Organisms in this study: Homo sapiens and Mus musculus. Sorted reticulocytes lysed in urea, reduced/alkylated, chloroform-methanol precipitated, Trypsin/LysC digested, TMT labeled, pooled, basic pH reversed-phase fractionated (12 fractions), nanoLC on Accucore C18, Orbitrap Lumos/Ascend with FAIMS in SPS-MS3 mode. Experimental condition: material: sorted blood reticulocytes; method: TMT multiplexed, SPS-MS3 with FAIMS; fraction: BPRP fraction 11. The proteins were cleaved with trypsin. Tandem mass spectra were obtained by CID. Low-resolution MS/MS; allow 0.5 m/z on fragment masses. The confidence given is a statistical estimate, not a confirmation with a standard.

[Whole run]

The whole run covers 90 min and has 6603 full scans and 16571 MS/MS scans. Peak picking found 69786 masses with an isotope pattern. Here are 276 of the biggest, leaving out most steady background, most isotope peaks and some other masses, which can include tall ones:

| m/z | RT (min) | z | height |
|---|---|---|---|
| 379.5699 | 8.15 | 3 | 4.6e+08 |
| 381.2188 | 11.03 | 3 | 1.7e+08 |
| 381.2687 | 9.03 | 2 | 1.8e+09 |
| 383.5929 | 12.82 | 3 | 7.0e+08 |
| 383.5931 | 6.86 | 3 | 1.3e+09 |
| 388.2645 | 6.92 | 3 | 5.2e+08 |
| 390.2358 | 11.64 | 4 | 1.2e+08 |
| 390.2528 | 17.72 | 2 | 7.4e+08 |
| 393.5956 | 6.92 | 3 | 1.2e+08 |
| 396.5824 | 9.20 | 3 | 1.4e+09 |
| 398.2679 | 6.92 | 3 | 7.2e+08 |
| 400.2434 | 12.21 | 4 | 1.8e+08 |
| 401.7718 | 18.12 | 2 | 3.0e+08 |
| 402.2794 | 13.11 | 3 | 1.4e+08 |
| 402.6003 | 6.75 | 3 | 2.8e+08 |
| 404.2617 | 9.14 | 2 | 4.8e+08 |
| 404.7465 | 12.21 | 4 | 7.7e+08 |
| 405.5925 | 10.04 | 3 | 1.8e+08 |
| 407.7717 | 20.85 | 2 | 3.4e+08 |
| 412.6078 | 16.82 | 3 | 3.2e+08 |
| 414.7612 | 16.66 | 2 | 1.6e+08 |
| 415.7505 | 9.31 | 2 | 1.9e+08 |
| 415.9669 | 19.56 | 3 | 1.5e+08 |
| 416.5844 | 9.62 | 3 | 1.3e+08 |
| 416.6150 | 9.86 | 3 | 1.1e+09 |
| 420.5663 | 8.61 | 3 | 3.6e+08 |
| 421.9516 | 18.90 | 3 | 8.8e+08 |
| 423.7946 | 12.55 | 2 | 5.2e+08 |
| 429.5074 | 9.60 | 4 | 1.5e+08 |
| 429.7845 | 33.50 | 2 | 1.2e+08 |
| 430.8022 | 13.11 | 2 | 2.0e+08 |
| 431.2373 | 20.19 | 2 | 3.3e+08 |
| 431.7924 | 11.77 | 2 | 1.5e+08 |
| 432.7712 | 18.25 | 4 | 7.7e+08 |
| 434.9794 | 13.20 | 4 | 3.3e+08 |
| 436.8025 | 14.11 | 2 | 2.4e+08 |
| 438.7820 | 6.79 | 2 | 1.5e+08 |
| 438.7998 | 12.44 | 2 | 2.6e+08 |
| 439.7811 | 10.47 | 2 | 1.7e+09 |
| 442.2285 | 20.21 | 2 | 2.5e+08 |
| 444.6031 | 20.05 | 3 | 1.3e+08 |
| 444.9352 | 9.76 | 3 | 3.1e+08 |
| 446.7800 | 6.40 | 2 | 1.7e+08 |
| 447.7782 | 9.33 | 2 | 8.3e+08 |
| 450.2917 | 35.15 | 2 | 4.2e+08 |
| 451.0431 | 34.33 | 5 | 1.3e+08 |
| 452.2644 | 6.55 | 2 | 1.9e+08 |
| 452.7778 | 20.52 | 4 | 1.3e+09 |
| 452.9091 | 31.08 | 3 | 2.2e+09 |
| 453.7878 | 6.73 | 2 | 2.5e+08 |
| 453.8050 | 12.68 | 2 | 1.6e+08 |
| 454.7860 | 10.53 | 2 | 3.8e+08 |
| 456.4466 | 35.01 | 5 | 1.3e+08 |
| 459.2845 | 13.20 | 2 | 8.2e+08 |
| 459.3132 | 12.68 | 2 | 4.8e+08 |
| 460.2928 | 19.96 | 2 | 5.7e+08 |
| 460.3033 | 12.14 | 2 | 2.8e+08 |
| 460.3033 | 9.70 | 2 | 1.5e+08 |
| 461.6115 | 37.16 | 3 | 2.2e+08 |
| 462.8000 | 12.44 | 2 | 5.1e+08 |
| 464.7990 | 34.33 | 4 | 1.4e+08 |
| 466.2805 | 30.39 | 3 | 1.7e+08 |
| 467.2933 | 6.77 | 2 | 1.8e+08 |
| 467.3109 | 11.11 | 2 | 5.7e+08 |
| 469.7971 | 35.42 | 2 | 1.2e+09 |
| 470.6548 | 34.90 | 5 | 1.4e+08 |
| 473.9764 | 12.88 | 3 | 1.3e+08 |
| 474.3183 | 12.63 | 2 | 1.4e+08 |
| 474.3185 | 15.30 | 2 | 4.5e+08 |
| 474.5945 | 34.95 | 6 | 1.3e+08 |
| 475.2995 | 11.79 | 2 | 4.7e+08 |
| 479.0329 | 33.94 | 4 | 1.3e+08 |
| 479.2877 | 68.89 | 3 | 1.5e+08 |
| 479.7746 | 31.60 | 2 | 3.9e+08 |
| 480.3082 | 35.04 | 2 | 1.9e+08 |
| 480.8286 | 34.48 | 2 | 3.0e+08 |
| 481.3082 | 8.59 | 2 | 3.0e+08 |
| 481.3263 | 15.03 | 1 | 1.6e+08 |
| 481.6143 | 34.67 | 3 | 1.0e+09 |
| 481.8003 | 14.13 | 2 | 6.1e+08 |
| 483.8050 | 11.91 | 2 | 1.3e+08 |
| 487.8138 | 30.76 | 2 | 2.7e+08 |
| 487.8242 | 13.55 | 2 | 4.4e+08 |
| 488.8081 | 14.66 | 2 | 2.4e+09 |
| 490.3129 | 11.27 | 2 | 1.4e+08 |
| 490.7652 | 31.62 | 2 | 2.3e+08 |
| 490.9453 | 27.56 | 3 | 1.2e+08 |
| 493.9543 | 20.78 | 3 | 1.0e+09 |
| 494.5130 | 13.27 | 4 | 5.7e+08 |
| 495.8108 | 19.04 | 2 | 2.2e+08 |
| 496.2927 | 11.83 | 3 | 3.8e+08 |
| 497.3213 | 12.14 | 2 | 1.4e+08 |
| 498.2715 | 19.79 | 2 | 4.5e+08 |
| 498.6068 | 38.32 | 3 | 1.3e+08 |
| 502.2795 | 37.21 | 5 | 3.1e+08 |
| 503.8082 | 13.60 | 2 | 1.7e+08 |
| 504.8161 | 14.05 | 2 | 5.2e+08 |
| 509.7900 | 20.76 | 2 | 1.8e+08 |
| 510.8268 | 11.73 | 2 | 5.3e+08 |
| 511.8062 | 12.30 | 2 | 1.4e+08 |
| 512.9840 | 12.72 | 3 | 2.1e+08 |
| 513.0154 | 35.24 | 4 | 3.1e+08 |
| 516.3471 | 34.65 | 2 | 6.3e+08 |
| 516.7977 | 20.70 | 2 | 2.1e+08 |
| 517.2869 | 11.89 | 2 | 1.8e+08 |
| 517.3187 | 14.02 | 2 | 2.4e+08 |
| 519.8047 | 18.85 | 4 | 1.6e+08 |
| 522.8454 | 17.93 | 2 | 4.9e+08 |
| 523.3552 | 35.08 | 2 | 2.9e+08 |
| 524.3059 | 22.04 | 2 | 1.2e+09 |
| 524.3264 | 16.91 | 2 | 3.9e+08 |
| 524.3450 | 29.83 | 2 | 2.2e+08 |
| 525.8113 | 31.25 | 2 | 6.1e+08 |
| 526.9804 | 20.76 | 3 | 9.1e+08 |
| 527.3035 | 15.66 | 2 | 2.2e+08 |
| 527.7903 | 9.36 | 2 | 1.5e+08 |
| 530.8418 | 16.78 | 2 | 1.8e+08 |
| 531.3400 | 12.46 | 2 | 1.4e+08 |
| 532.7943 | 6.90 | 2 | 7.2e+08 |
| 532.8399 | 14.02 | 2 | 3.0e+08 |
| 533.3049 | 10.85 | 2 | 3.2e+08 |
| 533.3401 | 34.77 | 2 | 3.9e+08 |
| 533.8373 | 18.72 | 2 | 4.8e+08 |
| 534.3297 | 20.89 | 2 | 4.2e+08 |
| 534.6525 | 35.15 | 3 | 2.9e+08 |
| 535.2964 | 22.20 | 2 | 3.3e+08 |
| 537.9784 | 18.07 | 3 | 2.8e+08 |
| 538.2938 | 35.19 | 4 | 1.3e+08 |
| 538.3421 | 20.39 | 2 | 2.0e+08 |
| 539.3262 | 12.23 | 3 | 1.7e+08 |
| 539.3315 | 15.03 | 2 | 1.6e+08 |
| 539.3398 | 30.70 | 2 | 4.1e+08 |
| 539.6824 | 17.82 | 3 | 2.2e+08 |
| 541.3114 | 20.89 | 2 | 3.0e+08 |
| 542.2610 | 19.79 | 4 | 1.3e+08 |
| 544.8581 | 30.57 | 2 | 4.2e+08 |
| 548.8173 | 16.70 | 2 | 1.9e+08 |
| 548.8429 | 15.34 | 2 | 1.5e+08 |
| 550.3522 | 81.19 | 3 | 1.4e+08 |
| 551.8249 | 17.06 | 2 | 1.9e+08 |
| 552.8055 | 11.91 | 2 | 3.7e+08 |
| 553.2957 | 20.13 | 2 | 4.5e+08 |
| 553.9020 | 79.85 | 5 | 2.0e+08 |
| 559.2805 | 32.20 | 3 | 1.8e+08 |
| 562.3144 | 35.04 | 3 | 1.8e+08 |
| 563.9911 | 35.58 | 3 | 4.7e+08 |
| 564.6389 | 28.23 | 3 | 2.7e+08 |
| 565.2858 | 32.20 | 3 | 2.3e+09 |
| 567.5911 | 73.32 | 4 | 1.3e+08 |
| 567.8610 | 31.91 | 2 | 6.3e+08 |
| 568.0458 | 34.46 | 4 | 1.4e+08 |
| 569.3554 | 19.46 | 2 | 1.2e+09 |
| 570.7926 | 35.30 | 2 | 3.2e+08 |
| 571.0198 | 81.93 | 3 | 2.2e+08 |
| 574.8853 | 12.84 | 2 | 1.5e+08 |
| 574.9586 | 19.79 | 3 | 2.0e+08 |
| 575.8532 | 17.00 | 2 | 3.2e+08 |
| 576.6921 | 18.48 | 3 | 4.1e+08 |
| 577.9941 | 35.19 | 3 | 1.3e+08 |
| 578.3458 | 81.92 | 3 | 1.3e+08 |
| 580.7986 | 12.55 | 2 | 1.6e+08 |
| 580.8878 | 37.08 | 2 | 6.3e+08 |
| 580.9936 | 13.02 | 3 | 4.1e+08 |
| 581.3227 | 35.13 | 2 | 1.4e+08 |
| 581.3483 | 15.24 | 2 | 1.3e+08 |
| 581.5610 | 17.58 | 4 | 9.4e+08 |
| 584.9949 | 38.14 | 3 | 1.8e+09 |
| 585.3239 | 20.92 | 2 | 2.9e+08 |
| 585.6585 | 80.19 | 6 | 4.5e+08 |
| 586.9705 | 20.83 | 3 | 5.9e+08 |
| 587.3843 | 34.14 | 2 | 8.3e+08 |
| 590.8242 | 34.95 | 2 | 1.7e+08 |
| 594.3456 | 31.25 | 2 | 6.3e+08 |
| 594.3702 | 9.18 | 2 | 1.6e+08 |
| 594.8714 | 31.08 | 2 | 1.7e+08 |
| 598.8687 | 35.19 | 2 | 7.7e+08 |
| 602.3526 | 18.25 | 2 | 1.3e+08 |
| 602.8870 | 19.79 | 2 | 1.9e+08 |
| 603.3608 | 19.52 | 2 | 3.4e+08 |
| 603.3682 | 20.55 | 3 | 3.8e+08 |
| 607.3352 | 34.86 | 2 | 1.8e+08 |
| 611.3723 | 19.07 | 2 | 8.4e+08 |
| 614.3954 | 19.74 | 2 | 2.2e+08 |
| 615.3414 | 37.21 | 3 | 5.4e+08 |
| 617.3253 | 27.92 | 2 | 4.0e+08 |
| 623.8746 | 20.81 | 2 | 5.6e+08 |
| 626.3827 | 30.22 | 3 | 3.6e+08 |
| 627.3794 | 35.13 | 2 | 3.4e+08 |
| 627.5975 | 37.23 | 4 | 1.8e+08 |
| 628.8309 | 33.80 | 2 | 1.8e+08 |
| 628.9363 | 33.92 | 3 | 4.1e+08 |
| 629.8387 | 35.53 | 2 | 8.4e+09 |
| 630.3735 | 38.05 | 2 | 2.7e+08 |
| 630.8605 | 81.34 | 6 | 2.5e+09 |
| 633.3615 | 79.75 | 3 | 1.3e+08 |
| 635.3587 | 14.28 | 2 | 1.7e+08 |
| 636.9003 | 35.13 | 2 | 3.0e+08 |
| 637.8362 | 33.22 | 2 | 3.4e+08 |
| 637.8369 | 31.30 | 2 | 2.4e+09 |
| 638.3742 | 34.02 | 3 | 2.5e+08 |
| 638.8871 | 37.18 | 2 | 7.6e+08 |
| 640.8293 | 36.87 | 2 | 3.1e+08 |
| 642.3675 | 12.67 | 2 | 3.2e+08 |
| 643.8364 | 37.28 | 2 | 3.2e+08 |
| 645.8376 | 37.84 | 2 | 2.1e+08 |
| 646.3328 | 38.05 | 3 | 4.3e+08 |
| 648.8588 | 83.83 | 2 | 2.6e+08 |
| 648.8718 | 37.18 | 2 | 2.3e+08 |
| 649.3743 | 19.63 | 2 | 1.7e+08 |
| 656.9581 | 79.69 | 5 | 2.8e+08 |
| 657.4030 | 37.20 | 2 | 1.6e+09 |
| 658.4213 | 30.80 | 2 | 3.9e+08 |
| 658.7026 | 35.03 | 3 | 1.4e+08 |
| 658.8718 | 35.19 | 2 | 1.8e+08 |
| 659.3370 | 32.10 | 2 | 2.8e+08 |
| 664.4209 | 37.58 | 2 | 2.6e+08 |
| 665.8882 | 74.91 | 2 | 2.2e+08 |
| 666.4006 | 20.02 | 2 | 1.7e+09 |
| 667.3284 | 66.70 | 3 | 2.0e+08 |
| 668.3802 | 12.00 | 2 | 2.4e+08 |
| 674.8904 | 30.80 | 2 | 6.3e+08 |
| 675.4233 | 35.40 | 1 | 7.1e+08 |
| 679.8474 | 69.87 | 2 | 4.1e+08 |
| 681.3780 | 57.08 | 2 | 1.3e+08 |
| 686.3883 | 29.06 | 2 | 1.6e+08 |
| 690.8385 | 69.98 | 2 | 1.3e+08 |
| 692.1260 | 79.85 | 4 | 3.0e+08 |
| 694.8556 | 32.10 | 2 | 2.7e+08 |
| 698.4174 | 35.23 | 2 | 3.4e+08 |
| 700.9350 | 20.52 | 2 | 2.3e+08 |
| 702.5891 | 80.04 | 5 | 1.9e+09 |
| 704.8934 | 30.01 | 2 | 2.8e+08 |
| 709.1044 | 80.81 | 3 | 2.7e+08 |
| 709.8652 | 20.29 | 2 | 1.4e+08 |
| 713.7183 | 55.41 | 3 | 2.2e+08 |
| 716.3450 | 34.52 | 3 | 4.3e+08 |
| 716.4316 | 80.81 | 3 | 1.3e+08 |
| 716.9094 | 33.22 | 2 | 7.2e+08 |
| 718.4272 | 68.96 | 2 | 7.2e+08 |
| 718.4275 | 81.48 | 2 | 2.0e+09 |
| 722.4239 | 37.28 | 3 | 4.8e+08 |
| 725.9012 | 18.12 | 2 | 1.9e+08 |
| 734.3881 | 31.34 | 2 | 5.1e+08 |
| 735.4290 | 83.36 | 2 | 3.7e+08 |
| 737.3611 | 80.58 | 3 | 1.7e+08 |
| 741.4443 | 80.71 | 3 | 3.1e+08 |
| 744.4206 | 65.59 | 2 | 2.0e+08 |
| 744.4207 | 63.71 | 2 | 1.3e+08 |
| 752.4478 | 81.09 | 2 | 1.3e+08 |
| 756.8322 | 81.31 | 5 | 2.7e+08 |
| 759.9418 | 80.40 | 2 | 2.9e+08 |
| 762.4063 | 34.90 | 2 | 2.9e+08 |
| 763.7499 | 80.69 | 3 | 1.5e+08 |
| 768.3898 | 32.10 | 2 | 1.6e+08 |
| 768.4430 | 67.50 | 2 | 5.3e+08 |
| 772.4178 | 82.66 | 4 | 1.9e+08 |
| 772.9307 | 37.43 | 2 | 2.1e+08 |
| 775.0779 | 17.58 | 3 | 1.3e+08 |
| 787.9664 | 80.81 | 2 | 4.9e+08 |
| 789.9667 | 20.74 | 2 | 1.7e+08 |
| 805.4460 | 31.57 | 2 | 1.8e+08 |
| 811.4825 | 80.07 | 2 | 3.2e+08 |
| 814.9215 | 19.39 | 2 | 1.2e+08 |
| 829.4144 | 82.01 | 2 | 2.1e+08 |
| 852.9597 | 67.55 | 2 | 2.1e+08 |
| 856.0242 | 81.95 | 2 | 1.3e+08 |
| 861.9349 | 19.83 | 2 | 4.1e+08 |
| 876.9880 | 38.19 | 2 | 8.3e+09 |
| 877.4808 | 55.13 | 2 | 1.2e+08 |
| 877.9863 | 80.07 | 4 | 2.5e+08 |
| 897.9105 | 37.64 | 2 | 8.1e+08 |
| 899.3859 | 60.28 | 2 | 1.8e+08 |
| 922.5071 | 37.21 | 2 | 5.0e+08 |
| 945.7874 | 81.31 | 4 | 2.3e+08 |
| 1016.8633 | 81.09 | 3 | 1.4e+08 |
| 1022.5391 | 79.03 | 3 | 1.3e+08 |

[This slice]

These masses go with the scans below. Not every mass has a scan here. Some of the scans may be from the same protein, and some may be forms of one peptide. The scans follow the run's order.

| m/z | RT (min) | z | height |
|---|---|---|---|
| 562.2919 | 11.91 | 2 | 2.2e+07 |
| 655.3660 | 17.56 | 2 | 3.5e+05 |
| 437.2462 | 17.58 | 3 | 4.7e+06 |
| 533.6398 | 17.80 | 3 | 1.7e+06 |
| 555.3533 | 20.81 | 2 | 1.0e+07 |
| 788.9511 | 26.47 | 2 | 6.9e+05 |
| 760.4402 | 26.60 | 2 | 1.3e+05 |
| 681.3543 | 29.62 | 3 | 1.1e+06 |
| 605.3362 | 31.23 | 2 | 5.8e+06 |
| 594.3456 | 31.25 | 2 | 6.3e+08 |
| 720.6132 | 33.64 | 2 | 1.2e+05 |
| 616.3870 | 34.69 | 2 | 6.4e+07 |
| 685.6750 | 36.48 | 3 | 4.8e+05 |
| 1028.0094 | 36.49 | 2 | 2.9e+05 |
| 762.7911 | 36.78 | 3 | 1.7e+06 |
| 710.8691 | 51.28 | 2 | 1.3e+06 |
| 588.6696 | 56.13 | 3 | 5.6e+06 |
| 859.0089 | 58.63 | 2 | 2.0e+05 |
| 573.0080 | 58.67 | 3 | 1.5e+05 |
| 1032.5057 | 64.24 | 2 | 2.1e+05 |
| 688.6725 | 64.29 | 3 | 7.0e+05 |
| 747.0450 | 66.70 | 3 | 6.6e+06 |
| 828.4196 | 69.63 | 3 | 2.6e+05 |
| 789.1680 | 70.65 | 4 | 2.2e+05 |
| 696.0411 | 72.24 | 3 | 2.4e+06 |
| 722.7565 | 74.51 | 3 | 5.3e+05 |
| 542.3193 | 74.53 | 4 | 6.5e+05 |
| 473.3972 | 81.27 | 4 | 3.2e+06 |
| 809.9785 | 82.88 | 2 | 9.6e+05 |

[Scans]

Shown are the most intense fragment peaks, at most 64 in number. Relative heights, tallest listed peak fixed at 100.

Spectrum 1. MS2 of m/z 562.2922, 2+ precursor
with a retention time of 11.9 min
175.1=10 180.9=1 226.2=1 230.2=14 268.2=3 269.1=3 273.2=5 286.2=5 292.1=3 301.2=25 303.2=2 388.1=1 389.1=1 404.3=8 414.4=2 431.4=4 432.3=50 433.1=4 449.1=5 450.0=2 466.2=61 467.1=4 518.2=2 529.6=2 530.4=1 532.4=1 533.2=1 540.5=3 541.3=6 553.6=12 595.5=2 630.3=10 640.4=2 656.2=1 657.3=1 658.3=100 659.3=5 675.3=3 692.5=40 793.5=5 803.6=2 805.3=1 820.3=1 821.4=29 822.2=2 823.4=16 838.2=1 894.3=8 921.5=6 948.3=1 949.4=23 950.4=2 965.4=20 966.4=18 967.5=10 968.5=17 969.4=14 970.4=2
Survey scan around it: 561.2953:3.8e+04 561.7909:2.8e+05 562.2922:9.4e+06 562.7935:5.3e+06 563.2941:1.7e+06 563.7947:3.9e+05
Fragment annotation: 175.1: y1+ +R; 303.2: y2+ +Q; 466.2: y3+ +Y; 692.5: y5+ +PE; 823.4: y6+ +M; 301.2: b1+ +(+229.16)-A; 432.3: b2+ +M; 658.3: b4+ +PE; 821.4: b5+ +Y; 949.4: b6+ +Q; 286.2: y2-NH3+; 449.1: y3-NH3+; 675.3: y5-NH3+; 640.4: b4-H2O+; 273.2: a1+; 404.3: a2+; 630.3: a4+; 921.5: a6+; 553.6: prec-H2O++; 433.1: b2+ 13C; 450.0: y3-NH3+ 13C; 467.1: y3+ 13C; 659.3: b4+ 13C; 950.4: b6+ 13C
Call: (+229.16)-AMPEYQR
Estimated confidence: 0.99
Next best: none found
Protein: AMP deaminase 3 (Ampd3, O08739)

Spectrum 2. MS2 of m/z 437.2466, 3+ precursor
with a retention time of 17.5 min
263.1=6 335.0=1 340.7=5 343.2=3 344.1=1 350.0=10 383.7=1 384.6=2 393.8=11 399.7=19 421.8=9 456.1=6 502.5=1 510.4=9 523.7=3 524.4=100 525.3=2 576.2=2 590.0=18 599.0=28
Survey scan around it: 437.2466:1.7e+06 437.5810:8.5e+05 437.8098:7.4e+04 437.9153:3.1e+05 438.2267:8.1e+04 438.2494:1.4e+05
Fragment annotation: 263.1: y2+ +ML; 343.2: b4++; 524.4: b7++ +PQH; 350.0: b7+++; 590.0: b8++ +M; 393.8: b8+++
Call: (+229.16)-VAERPQHML
Estimated confidence: 0.98
Next best: none found
Protein: Ribonucleoside-diphosphate reductase large subunit (Rrm1, P07742)

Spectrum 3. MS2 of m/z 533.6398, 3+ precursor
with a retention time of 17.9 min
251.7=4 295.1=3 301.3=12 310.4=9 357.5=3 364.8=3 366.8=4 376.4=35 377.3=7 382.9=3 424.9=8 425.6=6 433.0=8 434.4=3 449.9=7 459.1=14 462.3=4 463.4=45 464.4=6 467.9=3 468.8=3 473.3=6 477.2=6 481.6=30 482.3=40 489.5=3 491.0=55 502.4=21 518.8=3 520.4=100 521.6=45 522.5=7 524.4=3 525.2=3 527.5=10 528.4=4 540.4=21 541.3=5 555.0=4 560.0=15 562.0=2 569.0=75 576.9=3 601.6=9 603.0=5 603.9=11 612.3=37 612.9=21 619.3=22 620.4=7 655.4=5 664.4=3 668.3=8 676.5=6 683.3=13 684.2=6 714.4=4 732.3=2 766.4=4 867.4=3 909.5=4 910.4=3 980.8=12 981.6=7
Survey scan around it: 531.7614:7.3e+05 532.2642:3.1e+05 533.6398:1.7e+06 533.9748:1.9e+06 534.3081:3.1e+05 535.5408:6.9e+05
Fragment annotation: 376.4: y1+ +K(+229.16); 463.4: y2+ +S; 520.4: y3+ +G; 619.3: y4+ +V; 310.4: y4++; 459.1: y7++ +PSL; 664.4: y11++; 683.3: b6+; 867.4: b8+ +PS; 434.4: b8++; 980.8: b9+ +L; 491.0: b9++; 540.4: b10++ +V; 569.0: b11++ +G; 612.3: b12++ +S; 502.4: y3-H2O+; 560.0: b11-H2O++; 377.3: y1+ 13C; 464.4: y2+ 13C; 620.4: y4+ 13C; 684.2: b6+ 13C; 981.6: b9+ 13C
Call: DRPVSQPSLVGSK(+229.16)
Estimated confidence: 0.99
Next best: none found
Protein: Serine/threonine-protein kinase WNK1 (Wnk1, P83741)

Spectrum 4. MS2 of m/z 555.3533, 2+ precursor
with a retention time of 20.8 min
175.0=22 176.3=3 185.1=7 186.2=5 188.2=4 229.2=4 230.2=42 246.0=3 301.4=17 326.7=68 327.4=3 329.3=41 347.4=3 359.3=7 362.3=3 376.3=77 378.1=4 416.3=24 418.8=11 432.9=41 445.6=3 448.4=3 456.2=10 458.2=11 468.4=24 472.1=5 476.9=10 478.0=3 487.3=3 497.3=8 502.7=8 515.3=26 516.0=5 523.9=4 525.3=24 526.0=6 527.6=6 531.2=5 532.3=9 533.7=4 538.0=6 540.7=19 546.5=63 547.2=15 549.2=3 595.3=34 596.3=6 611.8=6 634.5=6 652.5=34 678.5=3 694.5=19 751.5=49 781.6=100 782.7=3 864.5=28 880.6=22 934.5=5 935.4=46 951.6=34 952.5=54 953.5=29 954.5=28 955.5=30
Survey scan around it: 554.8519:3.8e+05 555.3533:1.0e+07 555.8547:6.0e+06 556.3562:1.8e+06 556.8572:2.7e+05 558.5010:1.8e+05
Fragment annotation: 175.0: y1+ +R; 246.0: y2+ +A; 359.3: y3+ +L; 458.2: y4+ +V; 595.3: y5+ +H; 694.5: y6+ +V; 781.6: y7+ +S; 329.3: b1+ +(+229.16)-V; 416.3: b2+ +S; 515.3: b3+ +V; 652.5: b4+ +H; 326.7: b4++; 751.5: b5+ +V; 376.3: b5++; 864.5: b6+ +L; 432.9: b6++; 935.4: b7+ +A; 468.4: b7++; 229.2: y2-NH3+; 497.3: b3-H2O+; 634.5: b4-H2O+; 301.4: a1+; 487.3: a3+; 546.5: prec-H2O++; 547.2: prec-NH3++; 596.3: y5+ 13C; 782.7: y7+ 13C
Call: (+229.16)-VSVHVLAR
Estimated confidence: 0.99
Next best: none found
Protein: Insulin-degrading enzyme (Ide, Q9JHR7)

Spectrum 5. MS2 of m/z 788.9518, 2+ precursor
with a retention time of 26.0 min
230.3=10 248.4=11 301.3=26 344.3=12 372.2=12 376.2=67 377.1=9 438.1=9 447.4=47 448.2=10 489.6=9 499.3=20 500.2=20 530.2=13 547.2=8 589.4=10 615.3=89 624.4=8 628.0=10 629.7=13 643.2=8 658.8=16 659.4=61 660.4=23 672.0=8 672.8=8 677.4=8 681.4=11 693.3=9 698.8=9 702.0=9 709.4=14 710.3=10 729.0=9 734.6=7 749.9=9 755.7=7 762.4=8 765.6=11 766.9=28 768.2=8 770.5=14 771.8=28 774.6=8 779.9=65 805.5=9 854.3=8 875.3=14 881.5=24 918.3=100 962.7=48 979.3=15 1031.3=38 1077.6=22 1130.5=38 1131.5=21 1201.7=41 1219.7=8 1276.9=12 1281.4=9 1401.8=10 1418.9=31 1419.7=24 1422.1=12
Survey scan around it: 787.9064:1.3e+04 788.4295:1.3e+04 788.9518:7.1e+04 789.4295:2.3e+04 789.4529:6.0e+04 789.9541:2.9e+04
Fragment annotation: 376.2: y1+ +K(+229.16); 447.4: y2+ +A; 659.4: y4+ +LV; 774.6: y5+ +D; 875.3: y6+ +T; 962.7: y7+ +S; 1077.6: y8+ +D; 301.3: b1+ +(+229.16)-A; 372.2: b2+ +A; 500.2: b3+ +Q; 615.3: b4+ +D; 918.3: b7+ +STD; 1031.3: b8+ +L; 1130.5: b9+ +V; 1201.7: b10+ +A; 344.3: a2+; 779.9: prec-H2O++; 377.1: y1+ 13C; 448.2: y2+ 13C; 660.4: y4+ 13C; 1131.5: b9+ 13C
Call: (+229.16)-AAQDSTDLVAK(+229.16)
Estimated confidence: 0.99
Next best: none found
Protein: T-complex protein 1 subunit alpha (Tcp1, P11983)

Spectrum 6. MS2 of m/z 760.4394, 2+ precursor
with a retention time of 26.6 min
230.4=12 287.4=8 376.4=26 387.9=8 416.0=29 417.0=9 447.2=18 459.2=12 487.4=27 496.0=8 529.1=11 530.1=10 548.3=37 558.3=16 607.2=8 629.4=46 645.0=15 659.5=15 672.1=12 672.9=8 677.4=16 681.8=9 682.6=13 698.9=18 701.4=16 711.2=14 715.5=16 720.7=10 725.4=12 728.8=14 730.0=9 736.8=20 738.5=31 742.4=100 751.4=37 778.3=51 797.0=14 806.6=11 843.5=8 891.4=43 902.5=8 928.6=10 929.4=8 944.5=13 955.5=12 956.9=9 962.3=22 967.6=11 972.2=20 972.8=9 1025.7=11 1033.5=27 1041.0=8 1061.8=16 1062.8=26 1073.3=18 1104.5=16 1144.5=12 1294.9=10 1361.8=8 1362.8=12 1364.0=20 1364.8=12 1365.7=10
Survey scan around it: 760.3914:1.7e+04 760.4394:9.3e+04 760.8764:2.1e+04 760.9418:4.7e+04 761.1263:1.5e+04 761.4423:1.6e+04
Fragment annotation: 376.4: y1+ +K(+229.16); 447.2: y2+ +A; 548.3: y3+ +T; 677.4: y4+ +E; 778.3: y5+ +T; 891.4: y6+ +L; 962.3: y7+ +A; 1033.5: y8+ +A; 1104.5: y9+ +A; 287.4: b1+ +(+229.16)-G; 416.0: b2+ +E; 487.4: b3+ +A; 558.3: b4+ +A; 629.4: b5+ +A; 742.4: b6+ +L; 843.5: b7+ +T; 1073.3: b9+ +ET; 1144.5: b10+ +A; 387.9: a2+; 459.2: a3+; 944.5: y7-H2O+ or a8+; 751.4: prec-H2O++; 417.0: b2+ 13C
Call: (+229.16)-GEAAALTETAK(+229.16)
Estimated confidence: 0.99
Next best: none found
Protein: Isoform 2 of ATP-binding cassette sub-family C member 4 (Abcc4, E9Q236-2) (or a close relative)

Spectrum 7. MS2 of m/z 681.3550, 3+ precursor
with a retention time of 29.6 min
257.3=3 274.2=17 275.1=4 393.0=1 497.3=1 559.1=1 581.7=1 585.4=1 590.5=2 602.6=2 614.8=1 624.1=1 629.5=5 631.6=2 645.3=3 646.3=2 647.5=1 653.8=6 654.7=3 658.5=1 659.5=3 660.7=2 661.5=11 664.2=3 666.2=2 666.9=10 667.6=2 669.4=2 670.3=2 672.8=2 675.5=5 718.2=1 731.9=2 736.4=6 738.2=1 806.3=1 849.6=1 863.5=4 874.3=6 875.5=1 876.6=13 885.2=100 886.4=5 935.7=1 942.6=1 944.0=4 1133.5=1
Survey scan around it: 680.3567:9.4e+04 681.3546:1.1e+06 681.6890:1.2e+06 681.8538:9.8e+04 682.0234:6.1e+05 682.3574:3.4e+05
Fragment annotation: 274.2: y2+ +VR; 653.8: y11++; 736.4: b4+; 666.9: b9++; 885.2: b13++; 257.3: y2-NH3+; 675.5: prec-H2O+++
Call: (+229.16)-YTLETRPNQEGIDVR with a sodium ion in place of a proton (+21.982 Da) (unlocalised)
Estimated confidence: 0.90
Next best: none found
Protein: Insulin-degrading enzyme (Ide, Q9JHR7)

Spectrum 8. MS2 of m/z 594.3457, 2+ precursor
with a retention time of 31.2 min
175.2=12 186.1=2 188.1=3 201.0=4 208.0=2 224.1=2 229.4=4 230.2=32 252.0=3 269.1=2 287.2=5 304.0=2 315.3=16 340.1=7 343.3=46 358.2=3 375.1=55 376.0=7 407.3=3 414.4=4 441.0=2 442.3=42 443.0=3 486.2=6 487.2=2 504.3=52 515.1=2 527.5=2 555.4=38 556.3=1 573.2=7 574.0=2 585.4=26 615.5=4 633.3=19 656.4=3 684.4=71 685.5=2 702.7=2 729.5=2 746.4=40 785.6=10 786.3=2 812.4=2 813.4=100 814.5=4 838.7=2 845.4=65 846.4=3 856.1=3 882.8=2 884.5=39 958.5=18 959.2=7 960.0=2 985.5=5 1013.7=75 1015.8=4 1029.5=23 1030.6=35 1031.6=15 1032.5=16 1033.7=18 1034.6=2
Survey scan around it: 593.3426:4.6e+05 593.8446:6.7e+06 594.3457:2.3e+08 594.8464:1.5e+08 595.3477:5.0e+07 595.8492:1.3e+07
Fragment annotation: 175.2: y1+ +R; 304.0: y2+ +E; 375.1: y3+ +A; 504.3: y4+ +E; 633.3: y5+ +E; 746.4: y6+ +I; 845.4: y7+ +V; 343.3: b1+ +(+229.16)-L; 442.3: b2+ +V; 555.4: b3+ +I; 684.4: b4+ +E; 813.4: b5+ +E; 884.5: b6+ +A; 1013.7: b7+ +E; 287.2: y2-NH3+; 358.2: y3-NH3+; 486.2: y4-H2O+; 315.3: a1+; 527.5: a3+; 656.4: a4+; 985.5: a7+; 585.4: prec-H2O++; 376.0: y3+ 13C; 556.3: b3+ 13C; 685.5: b4+ 13C; 814.5: b5+ 13C; 846.4: y7+ 13C
Call: (+229.16)-LVIEEAER
Estimated confidence: 0.99
Next best: none found
Protein: T-complex protein 1 subunit delta (Cct4, P80315)

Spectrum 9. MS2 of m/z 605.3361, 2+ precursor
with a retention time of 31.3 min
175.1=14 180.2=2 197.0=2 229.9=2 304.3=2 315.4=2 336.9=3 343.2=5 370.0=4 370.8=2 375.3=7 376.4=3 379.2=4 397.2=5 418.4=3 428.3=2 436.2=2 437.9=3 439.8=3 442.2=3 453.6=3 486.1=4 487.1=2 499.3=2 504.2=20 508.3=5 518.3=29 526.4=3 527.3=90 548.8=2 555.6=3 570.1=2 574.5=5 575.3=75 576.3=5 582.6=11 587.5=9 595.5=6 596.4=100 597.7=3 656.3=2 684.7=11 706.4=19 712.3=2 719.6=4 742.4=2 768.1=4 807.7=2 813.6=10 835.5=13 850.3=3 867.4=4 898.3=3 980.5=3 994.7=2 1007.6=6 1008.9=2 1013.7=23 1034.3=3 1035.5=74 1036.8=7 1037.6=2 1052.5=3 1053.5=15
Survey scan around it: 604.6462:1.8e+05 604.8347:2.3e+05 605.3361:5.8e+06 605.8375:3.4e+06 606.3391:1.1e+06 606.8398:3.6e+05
Relative to scan 8, this peptide measures about 21.98 Da heavier. Recurring here: scan 8's b1+, b2+, y1+, y2+, y3+ and y4+. Shifted by that mass: that scan's b4+ to 706.4, b5+ to 835.5, b7+ to 1035.5, y7+ to 867.4.
Fragment annotation: 175.1: y1+ +R; 304.3: y2+ +E; 375.3: y3+ +A; 504.2: y4+ +E; 867.4: y7+ +VIE(+21.98); 343.2: b1+ +(+229.16)-L; 442.2: b2+ +V; 706.4: b4+ +IE(+21.98); 835.5: b5+ +E; 1035.5: b7+ +AE; 850.3: y7-NH3+; 527.3: a3+; 1007.6: a7+; 596.4: prec-H2O++
Call: (+229.16)-LVIEEAER with a sodium ion in place of a proton (+21.982 Da); the site is not settled
Estimated confidence: 0.90
Next best: none found
Protein: T-complex protein 1 subunit delta (Cct4, P80315)

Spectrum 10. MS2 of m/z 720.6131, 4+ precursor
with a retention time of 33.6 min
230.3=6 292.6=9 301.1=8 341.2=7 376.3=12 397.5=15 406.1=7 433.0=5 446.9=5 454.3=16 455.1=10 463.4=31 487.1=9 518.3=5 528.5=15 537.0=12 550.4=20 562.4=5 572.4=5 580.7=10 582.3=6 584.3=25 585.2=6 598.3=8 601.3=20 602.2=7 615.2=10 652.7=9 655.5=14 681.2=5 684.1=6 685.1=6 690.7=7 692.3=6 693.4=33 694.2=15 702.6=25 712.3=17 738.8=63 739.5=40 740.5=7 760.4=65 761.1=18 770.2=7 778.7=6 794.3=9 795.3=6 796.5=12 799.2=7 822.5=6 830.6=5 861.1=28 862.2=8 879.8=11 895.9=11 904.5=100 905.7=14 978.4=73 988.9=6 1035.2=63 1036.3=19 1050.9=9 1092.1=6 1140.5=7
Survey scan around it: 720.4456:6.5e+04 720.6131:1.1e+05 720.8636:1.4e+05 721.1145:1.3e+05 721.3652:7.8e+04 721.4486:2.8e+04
Fragment annotation: nothing assigned
Call: unassigned

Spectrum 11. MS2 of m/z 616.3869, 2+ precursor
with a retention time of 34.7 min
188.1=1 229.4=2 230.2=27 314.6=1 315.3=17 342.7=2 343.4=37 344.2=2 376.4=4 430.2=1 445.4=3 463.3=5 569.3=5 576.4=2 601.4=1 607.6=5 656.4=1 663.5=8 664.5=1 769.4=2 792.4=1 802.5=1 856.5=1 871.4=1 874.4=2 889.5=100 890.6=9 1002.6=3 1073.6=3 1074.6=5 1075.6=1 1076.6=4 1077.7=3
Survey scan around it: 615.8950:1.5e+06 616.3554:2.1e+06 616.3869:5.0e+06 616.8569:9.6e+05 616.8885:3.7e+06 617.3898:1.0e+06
Fragment annotation: 376.4: y1+ +K(+229.16); 463.3: y2+ +S; 576.4: y3+ +L; 663.5: y4+ +S; 889.5: y6+ +PE; 343.4: b1+ +(+229.16)-I; 569.3: b3+ +PE; 656.4: b4+ +S; 769.4: b5+ +L; 856.5: b6+ +S; 315.3: a1+; 607.6: prec-H2O++; 664.5: y4+ 13C; 890.6: y6+ 13C
Call: (+229.16)-IPESLSK(+229.16)
Estimated confidence: 0.99
Next best: none found
Protein: Eukaryotic translation initiation factor 2-alpha kinase 1 (Eif2ak1, Q9Z2R9)

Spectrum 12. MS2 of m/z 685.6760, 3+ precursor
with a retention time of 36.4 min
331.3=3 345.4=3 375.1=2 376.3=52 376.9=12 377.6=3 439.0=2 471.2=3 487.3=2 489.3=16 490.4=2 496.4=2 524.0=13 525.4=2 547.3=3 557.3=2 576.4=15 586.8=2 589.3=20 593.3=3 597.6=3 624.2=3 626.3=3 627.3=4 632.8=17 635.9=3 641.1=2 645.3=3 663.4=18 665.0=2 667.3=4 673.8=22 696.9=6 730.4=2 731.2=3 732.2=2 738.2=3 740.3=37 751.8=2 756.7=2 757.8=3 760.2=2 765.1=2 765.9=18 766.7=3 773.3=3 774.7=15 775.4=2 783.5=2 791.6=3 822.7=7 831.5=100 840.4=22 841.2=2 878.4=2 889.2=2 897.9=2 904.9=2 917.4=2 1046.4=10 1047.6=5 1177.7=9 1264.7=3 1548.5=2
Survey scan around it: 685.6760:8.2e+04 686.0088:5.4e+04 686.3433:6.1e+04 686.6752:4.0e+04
Fragment annotation: 376.3: y1+ +K(+229.16); 489.3: y2+ +I; 576.4: y3+ +S; 663.4: y4+ +S; 791.6: y5+ +Q; 345.4: b1+ +(+229.16)-D; 917.4: b6+; 1046.4: b7+ +E; 524.0: b7++; 1177.7: b8+ +M; 589.3: b8++; 632.8: b9++ +S; 696.9: b10++ +Q; 740.3: b11++ +S; 840.4: b13++ +SI; 496.4: y7-H2O++; 831.5: b13-H2O++; 490.4: y2+ 13C; 1047.6: b7+ 13C
Call: (+229.16)-DPSSDWEMSQSSIK(+229.16)
Estimated confidence: 0.99
Next best: none found
Protein: Cell division cycle protein 16 homolog (Cdc16, Q8R349)

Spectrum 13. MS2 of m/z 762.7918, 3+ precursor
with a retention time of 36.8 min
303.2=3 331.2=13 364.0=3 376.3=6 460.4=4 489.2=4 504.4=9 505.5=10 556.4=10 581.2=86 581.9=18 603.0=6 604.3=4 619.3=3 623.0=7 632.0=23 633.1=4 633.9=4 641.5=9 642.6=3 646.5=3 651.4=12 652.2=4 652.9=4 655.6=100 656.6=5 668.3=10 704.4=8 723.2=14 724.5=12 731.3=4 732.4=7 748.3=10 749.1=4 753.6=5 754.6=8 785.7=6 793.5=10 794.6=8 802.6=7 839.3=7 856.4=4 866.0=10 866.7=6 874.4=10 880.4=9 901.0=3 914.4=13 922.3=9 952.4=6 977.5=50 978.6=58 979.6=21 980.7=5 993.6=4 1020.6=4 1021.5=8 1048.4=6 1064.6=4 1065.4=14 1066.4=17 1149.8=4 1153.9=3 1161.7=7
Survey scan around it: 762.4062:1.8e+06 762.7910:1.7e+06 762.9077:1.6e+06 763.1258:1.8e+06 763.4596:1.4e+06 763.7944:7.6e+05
Fragment annotation: 460.4: y4+; 880.4: y8+; 977.5: y9+ +P; 489.2: y9++; 866.0: y14++; 978.6: y16++ +PQ; 331.2: b1+ +(+229.16)-T; 556.4: b3+ +PQ; 952.4: b7+; 655.6: b8++ +K(+229.16); 704.4: b9++ +P; 914.4: b13++; 303.2: a1+; 668.3: y10++ or y6-H2O+; 724.5: y11++ or a5+
Call: (+229.16)-TPQPVSIK(+229.16)PPPPEVVSR
Estimated confidence: 0.90
Next best: none found
Protein: Protein CASC3 (Casc3, Q8K3W3)

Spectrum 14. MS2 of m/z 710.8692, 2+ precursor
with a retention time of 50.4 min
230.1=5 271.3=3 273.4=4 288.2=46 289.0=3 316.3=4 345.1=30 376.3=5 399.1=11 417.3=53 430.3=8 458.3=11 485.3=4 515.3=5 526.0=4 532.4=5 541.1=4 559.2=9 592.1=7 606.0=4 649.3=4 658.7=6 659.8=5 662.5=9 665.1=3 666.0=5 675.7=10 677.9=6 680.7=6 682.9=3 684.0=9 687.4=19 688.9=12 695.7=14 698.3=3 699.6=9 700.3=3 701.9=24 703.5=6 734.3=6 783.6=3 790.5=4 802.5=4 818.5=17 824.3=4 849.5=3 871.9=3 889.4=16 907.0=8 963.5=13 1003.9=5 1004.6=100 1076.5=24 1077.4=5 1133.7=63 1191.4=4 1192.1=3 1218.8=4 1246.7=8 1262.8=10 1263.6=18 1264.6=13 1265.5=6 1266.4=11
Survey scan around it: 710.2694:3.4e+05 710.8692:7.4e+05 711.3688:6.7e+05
Fragment annotation: 288.2: y2+ +LR; 417.3: y3+ +E; 532.4: y4+ +D; 734.3: y6+ +MA; 963.5: y8+ +TQ; 1076.5: y9+ +L; 345.1: b1+ +(+229.16)-D; 458.3: b2+ +L; 559.2: b3+ +T; 687.4: b4+ +Q; 818.5: b5+ +M; 889.4: b6+ +A; 1004.6: b7+ +D; 1133.7: b8+ +E; 1246.7: b9+ +L; 271.3: y2-NH3+; 515.3: y4-NH3+; 430.3: a2+; 790.5: a5+; 701.9: prec-H2O++; 1077.4: y9+ 13C
Call: (+229.16)-DLTQMADELR
Estimated confidence: 0.99
Next best: none found
Protein: N-alpha-acetyltransferase 10 (Naa10, Q9QY36)

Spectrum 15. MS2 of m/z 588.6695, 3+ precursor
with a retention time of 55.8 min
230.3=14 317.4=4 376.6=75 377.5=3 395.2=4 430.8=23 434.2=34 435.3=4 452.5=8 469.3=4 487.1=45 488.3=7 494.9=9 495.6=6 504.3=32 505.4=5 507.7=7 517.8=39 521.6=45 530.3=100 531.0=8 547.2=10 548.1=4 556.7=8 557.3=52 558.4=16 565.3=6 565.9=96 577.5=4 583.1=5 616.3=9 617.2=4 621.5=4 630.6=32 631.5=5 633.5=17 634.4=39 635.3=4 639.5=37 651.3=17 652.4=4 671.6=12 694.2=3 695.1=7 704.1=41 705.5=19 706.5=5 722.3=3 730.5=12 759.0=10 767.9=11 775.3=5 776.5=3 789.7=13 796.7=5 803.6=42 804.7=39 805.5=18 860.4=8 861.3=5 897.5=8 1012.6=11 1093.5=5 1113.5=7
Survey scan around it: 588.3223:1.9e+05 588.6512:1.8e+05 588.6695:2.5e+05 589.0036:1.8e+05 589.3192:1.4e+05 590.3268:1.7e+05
Fragment annotation: 376.6: y1+ +K(+229.16); 504.3: y2+ +Q; 730.5: y4+ +II; 434.2: y5++ +D(+21.98); 547.2: y7++ +PE; 639.5: y9++ +AI; 704.1: y10++ +E; 487.1: b2+ +(+229.16)-QE; 671.6: b4+ +AI; 897.5: b6+ +PE; 517.8: b7++ +D(+21.98); 469.3: b2-H2O+; 530.3: a3+; 630.6: b9++ or y9-H2O++; 377.5: y1+ 13C; 488.3: b2+ 13C; 505.4: y2+ 13C
Call: (+229.16)-QEAIPEDIIQK(+229.16) and a sodium ion in place of a proton (+21.982 Da), position not fixed by the fragments
Estimated confidence: 0.90
Next best: none found
Protein: a variant or close relative of Insulin-degrading enzyme (Ide, Q9JHR7)

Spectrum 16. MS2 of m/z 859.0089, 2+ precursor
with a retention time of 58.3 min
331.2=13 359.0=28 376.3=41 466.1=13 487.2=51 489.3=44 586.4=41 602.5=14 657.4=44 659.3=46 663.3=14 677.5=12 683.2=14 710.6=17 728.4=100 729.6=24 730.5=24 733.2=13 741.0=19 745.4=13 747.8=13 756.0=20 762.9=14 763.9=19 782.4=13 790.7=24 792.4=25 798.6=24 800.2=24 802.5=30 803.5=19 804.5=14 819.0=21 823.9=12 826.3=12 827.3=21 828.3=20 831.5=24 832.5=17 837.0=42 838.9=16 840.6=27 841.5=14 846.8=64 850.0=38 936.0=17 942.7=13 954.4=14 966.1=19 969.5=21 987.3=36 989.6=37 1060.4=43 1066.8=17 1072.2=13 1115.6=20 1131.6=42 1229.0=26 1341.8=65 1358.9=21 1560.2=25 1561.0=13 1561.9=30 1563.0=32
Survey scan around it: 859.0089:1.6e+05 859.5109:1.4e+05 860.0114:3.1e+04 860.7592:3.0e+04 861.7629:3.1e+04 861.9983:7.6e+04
Fragment annotation: 376.3: y1+ +K(+229.16); 489.3: y2+ +L; 602.5: y3+ +L; 659.3: y4+ +G; 730.5: y5+ +A; 989.6: y7+ +MQ; 1131.6: y9+ +AA; 1358.9: y11+ +QV; 487.2: b2+ +(+229.16)-EQ; 586.4: b3+ +V; 657.4: b4+ +A; 728.4: b5+ +A; 1115.6: b9+; 1341.8: b11+ +LL; 969.5: b7-H2O+; 331.2: a1+; 850.0: prec-H2O++
Call: (+229.16)-EQVAAMQAGLLK(+229.16)
Estimated confidence: 0.99
Next best: none found
Protein: E3 ubiquitin-protein ligase HECTD3 (Hectd3, Q3U487)

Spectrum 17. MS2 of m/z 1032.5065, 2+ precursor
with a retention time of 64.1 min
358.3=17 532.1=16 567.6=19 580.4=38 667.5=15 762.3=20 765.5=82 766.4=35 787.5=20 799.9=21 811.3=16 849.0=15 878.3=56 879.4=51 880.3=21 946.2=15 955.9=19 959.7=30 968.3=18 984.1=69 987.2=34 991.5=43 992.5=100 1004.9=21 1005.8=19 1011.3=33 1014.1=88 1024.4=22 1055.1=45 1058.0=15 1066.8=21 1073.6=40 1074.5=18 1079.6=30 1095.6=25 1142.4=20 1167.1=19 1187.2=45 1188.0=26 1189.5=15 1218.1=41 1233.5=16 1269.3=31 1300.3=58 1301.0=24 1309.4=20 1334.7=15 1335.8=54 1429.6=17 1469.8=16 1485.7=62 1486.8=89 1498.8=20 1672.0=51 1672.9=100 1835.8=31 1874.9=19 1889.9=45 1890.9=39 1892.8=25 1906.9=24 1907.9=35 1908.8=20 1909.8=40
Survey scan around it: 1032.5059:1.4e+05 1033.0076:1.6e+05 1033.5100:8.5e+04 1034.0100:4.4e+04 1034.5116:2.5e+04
Fragment annotation: 1073.6: y8+; 1485.7: y12+; 1672.0: y13+ +W; 765.5: b4+; 878.3: b5+ +I; 991.5: b6+ +I; 1334.7: b9+ +SQQ; 1889.9: b13+; 1469.8: a10+; 1024.4: prec-NH3++; 766.4: b4+ 13C; 1074.5: y8+ 13C; 1890.9: b13+ 13C
Call: (+229.16)-YWGEIISQQYNYDR
Estimated confidence: 0.99
Next best: none found
Protein: Insulin-degrading enzyme (Ide, Q9JHR7)

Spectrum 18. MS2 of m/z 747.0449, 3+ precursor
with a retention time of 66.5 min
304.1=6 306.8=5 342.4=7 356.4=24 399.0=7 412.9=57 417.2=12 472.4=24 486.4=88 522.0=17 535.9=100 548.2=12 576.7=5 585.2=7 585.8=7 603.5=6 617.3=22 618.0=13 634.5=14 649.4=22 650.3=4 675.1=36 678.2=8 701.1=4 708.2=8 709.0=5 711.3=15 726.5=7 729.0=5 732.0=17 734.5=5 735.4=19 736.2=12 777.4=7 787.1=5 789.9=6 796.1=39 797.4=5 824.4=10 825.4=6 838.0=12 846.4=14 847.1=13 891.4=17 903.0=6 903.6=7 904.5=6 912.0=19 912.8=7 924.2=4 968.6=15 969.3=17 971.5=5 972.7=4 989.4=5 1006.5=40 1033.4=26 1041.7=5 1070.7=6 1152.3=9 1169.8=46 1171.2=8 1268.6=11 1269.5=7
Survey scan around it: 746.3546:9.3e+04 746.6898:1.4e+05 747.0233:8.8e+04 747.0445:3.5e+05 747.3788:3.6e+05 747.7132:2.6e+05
Fragment annotation: 304.1: y2+ +ER; 417.2: y3+ +L; 548.2: y4+ +M; 649.4: y5+ +T; 777.4: y6+ +Q; 891.4: y7+ +N; 1006.5: y8+ +D; 585.2: y9++ +Y; 1268.6: y10+ +V; 708.2: y11++ +F; 306.8: b4++; 711.3: b5+ +V; 356.4: b5++; 824.4: b6+ +L; 412.9: b6++; 971.5: b7+ +F; 486.4: b7++; 1070.7: b8+ +V; 535.9: b8++; 617.3: b9++ +Y; 675.1: b10++ +D; 732.0: b11++ +N; 796.1: b12++ +Q; 846.4: b13++ +T; 912.0: b14++ +M; 968.6: b15++ +L; 1033.4: b16++ +E; 989.4: y8-NH3+; 787.1: b12-H2O++; 903.0: b14-H2O++; 650.3: y5+ 13C; 825.4: b6+ 13C; 1269.5: y10+ 13C
Call: (+229.16)-MHGGVLFVYDNQTMLER
Estimated confidence: 0.99
Next best: none found
Protein: AMP deaminase 3 (Ampd3, O08739)

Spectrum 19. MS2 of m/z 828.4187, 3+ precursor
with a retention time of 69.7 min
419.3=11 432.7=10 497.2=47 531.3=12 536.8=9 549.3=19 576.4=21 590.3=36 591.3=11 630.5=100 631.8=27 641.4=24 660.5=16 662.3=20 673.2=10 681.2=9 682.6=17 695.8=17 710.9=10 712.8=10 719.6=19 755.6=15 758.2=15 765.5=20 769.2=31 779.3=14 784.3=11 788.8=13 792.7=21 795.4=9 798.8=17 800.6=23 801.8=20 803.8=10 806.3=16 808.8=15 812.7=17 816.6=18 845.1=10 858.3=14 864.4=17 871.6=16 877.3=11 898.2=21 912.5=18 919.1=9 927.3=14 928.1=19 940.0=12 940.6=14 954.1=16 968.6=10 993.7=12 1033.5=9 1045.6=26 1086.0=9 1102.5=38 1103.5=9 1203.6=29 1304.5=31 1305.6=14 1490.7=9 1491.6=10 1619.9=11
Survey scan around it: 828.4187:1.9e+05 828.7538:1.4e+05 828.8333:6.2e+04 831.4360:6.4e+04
Fragment annotation: 549.3: y5+; 769.2: y7+ +GY; 1045.6: y9+ +FE; 1102.5: y10+ +G; 1203.6: y11+ +T; 1304.5: y12+ +T; 1490.7: y13+ +W; 1619.9: y14+ +E; 1033.5: y18++; 531.3: b3+ +(+229.16)-STL; 630.5: b4+ +V; 864.4: b6+ +PH; 993.7: b7+ +E; 497.2: b7++; 590.3: b8++ +W; 858.3: b13++; 710.9: b11-H2O++; 1103.5: y10+ 13C; 1305.6: y12+ 13C; 1491.6: y13+ 13C
Call: (+229.16)-STLVPHEWTTGFEGYSLSSR
Estimated confidence: 0.99
Next best: none found
Protein: Cytokine receptor-like factor 3 (Crlf3, Q9Z2L7)

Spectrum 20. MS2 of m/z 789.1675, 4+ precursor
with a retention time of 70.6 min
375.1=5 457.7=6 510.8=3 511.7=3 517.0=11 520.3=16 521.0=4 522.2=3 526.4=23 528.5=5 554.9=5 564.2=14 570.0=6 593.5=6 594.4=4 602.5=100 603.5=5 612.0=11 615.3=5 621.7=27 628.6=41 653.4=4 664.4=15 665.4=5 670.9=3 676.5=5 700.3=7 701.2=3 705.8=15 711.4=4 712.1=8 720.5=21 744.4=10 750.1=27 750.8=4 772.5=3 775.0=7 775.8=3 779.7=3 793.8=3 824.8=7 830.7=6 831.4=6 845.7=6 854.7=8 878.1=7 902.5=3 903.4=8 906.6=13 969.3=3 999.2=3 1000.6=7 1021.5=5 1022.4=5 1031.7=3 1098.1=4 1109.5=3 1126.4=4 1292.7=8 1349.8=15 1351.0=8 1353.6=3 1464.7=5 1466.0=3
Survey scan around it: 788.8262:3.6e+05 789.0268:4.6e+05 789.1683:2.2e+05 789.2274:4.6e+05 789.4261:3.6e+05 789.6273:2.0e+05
Fragment annotation: 593.5: y5+; 664.4: y6+ +A; 906.6: y8+ +LE; 1021.5: y9+ +D; 1292.7: y12+ +PSS; 1349.8: y13+ +G; 1464.7: y14+ +N(+0.98); 528.5: b5++; 564.2: b6++ +A; 628.6: b7++ +E; 720.5: b9++ +PS; 845.7: b11++ +HL; 903.4: b12++ +N(+0.98); 602.5: b12+++; 621.7: b13+++ +G; 712.1: b16+++ +PSS; 750.1: b17+++ +D; 854.7: b20+++ +LEA; 665.4: y6+ 13C; 1351.0: y13+ 13C
Call: (+229.16)-EK(+229.16)PELAEPSHLN(+0.98)GPSSDLEAAFLSR
Estimated confidence: 0.85
Next best: something else, probability 0.15
Protein: Serine/threonine-protein kinase WNK1 (Wnk1, P83741)

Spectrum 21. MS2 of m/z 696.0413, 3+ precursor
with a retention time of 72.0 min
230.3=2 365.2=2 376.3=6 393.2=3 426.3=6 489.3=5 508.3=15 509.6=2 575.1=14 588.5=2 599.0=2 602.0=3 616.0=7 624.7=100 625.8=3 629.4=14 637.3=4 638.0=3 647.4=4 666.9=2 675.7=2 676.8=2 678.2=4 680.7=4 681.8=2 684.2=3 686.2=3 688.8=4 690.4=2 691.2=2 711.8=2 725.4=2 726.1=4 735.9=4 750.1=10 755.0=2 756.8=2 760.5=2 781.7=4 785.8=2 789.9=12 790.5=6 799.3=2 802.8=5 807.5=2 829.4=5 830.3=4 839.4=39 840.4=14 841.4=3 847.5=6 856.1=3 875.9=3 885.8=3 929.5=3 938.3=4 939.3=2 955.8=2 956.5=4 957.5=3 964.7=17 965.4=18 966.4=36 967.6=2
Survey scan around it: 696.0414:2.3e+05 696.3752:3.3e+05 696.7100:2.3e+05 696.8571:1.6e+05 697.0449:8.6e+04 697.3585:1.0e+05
Fragment annotation: 376.3: y1+ +K(+229.16); 489.3: y2+ +L; 588.5: y3+ +V; 575.1: y8++; 624.7: y9++ +V; 725.4: y11++ +SD; 789.9: y12++ +E; 393.2: b1+ +(+229.16)-Y; 508.3: b2+ +D; 637.3: b3+ +E; 839.4: b5+ +SD; 629.4: b9++; 750.1: b11++ +LQ; 365.2: a1+; 840.4: b5+ 13C
Call: (+229.16)-YDESDVPAELQVLK(+229.16) with a sodium ion in place of a proton (+21.982 Da) (unlocalised)
Estimated confidence: 0.45
Next best: (+229.16)-YDESDVPAEIQVLK(+229.16) + a sodium ion in place of a proton (+21.982 Da) (site open), probability 0.45
The I/L forms fit the peaks equally well.
Protein: Eukaryotic translation initiation factor 2-alpha kinase 1 (Eif2ak1, Q9Z2R9)

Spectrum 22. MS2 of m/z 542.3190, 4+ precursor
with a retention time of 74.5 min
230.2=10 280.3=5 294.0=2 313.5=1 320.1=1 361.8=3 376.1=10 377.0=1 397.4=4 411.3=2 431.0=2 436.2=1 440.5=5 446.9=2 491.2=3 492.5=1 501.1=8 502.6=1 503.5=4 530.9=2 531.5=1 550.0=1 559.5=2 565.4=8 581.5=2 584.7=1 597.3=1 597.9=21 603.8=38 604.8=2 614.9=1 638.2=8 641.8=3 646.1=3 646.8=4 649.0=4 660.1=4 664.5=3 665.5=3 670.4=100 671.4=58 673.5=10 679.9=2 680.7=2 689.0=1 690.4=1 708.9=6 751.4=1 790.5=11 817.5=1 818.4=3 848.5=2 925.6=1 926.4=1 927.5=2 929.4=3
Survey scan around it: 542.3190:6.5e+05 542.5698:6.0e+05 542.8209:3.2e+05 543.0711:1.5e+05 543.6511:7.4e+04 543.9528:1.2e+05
Fragment annotation: 581.5: y7++; 638.2: y8++ +L; 673.5: y9++ +A; 708.9: y10++ +A; 790.5: y11++ +Y; 411.3: b3++ +(+229.16)-K(+229.16)YA; 503.5: b5++ +AL; 649.0: b7++ +YQ; 376.1: y1+ or b2++
Call: (+229.16)-K(+229.16)YAALYQPLFDK(+229.16) with a sodium ion in place of a proton (+21.982 Da); the site is not settled
Estimated confidence: 0.90
Next best: none found
Protein: Nucleosome assembly protein 1-like 4 (Nap1l4, Q78ZA7)

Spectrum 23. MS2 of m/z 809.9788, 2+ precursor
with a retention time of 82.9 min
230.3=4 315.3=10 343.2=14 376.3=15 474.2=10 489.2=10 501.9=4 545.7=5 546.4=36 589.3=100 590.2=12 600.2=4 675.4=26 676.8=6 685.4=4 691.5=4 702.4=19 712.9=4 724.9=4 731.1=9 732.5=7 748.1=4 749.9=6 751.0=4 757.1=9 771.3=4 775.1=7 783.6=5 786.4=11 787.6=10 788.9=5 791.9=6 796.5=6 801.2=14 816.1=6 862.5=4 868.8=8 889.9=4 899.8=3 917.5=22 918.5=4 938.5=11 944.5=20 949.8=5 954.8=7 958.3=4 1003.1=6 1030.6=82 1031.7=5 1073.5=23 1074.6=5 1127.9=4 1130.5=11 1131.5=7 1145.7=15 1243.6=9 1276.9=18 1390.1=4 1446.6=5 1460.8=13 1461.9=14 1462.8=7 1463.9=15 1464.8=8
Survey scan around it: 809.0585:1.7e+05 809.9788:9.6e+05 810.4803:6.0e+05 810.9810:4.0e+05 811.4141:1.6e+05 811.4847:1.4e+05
Fragment annotation: 376.3: y1+ +K(+229.16); 489.2: y2+ +L; 546.4: y3+ +G; 675.4: y4+ +E; 917.5: y6+ +LE; 1030.6: y7+ +L; 1145.7: y8+ +D; 343.2: b1+ +(+229.16)-L; 474.2: b2+ +M; 589.3: b3+ +D; 702.4: b4+ +L; 944.5: b6+ +LE; 1073.5: b7+ +E; 1130.5: b8+ +G; 1243.6: b9+ +L; 786.4: y5-H2O+; 685.4: b4-NH3+; 315.3: a1+; 801.2: prec-H2O++; 590.2: b3+ 13C; 918.5: y6+ 13C; 1031.7: y7+ 13C; 1074.6: b7+ 13C; 1131.5: b8+ 13C
Call: (+229.16)-LMDLLEEGLK(+229.16)
Estimated confidence: 0.99
Next best: none found
Protein: Arginine--tRNA ligase, cytoplasmic (Rars1, Q9D0I9)

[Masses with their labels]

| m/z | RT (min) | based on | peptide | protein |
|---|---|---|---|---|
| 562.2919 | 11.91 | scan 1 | (+229.16)-AMPEYQR | Ampd3 |
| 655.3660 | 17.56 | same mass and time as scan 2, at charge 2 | (+229.16)-VAERPQHML | Rrm1 |
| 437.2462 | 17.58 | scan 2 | (+229.16)-VAERPQHML | Rrm1 |
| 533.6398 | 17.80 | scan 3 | DRPVSQPSLVGSK(+229.16) | Wnk1 |
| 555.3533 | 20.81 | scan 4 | (+229.16)-VSVHVLAR | Ide |
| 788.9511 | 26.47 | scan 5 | (+229.16)-AAQDSTDLVAK(+229.16) | Tcp1 |
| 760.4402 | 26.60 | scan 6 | (+229.16)-GEAAALTETAK(+229.16) | Abcc4 (or a close relative) |
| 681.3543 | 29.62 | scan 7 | (+229.16)-YTLETRPNQEGIDVR with a sodium ion in place of a proton (+21.982 Da) (unlocalised) | Ide |
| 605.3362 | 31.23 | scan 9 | (+229.16)-LVIEEAER with a sodium ion in place of a proton (+21.982 Da) (unlocalised) | Cct4 |
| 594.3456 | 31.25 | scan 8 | (+229.16)-LVIEEAER | Cct4 |
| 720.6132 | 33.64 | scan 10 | not assigned | - |
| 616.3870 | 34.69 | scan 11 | (+229.16)-IPESLSK(+229.16) | Eif2ak1 |
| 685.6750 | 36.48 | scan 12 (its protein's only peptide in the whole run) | (+229.16)-DPSSDWEMSQSSIK(+229.16) | Cdc16 (rests on one peptide) |
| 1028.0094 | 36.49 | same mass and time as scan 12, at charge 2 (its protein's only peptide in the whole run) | (+229.16)-DPSSDWEMSQSSIK(+229.16) | Cdc16 (rests on one peptide) |
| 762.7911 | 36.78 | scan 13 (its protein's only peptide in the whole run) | (+229.16)-TPQPVSIK(+229.16)PPPPEVVSR | Casc3 (rests on one peptide) |
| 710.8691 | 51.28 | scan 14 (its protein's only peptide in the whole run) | (+229.16)-DLTQMADELR | Naa10 (rests on one peptide) |
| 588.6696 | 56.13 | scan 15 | (+229.16)-QEAIPEDIIQK(+229.16) with a sodium ion in place of a proton (+21.982 Da) (unlocalised) | a variant or close relative of Ide |
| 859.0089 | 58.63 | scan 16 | (+229.16)-EQVAAMQAGLLK(+229.16) | Hectd3 |
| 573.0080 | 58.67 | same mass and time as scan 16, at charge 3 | (+229.16)-EQVAAMQAGLLK(+229.16) | Hectd3 |
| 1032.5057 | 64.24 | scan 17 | (+229.16)-YWGEIISQQYNYDR | Ide |
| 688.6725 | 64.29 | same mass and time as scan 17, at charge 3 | (+229.16)-YWGEIISQQYNYDR | Ide |
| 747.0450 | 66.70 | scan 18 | (+229.16)-MHGGVLFVYDNQTMLER | Ampd3 |
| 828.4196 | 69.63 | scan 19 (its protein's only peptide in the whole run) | (+229.16)-STLVPHEWTTGFEGYSLSSR | Crlf3 (rests on one peptide) |
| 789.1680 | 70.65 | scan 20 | (+229.16)-EK(+229.16)PELAEPSHLN(+0.98)GPSSDLEAAFLSR | Wnk1 |
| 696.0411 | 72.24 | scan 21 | (+229.16)-YDESDVPAELQVLK(+229.16) plus a sodium ion in place of a proton (+21.982 Da), site not determined (I or L uncertain) | Eif2ak1 |
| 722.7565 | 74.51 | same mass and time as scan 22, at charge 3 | (+229.16)-K(+229.16)YAALYQPLFDK(+229.16), carrying a sodium ion in place of a proton (+21.982 Da) at an undetermined site | Nap1l4 |
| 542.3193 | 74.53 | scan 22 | (+229.16)-K(+229.16)YAALYQPLFDK(+229.16) with a sodium ion in place of a proton (+21.982 Da); the site is not settled | Nap1l4 |
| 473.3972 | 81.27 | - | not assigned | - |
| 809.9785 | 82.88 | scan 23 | (+229.16)-LMDLLEEGLK(+229.16) | Rars1 |

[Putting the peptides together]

- Scans 1 and 18: 2 peptides of AMP deaminase 3 (Ampd3, O08739). These scans cover residues 126-132 and 223-239 of its 766 residues.
- Scans 3 and 20: 2 peptides of Serine/threonine-protein kinase WNK1 (Wnk1, P83741). These scans cover residues 161-173 and 1992-2016 of its 2377 residues.
- Scans 4, 7, 15 and 17: 4 peptides of Insulin-degrading enzyme (Ide, Q9JHR7) or of its close relatives.
- Scans 11 and 21: 2 peptides of Eukaryotic translation initiation factor 2-alpha kinase 1 (Eif2ak1, Q9Z2R9). These scans cover residues 38-51 and 542-548 of its 619 residues.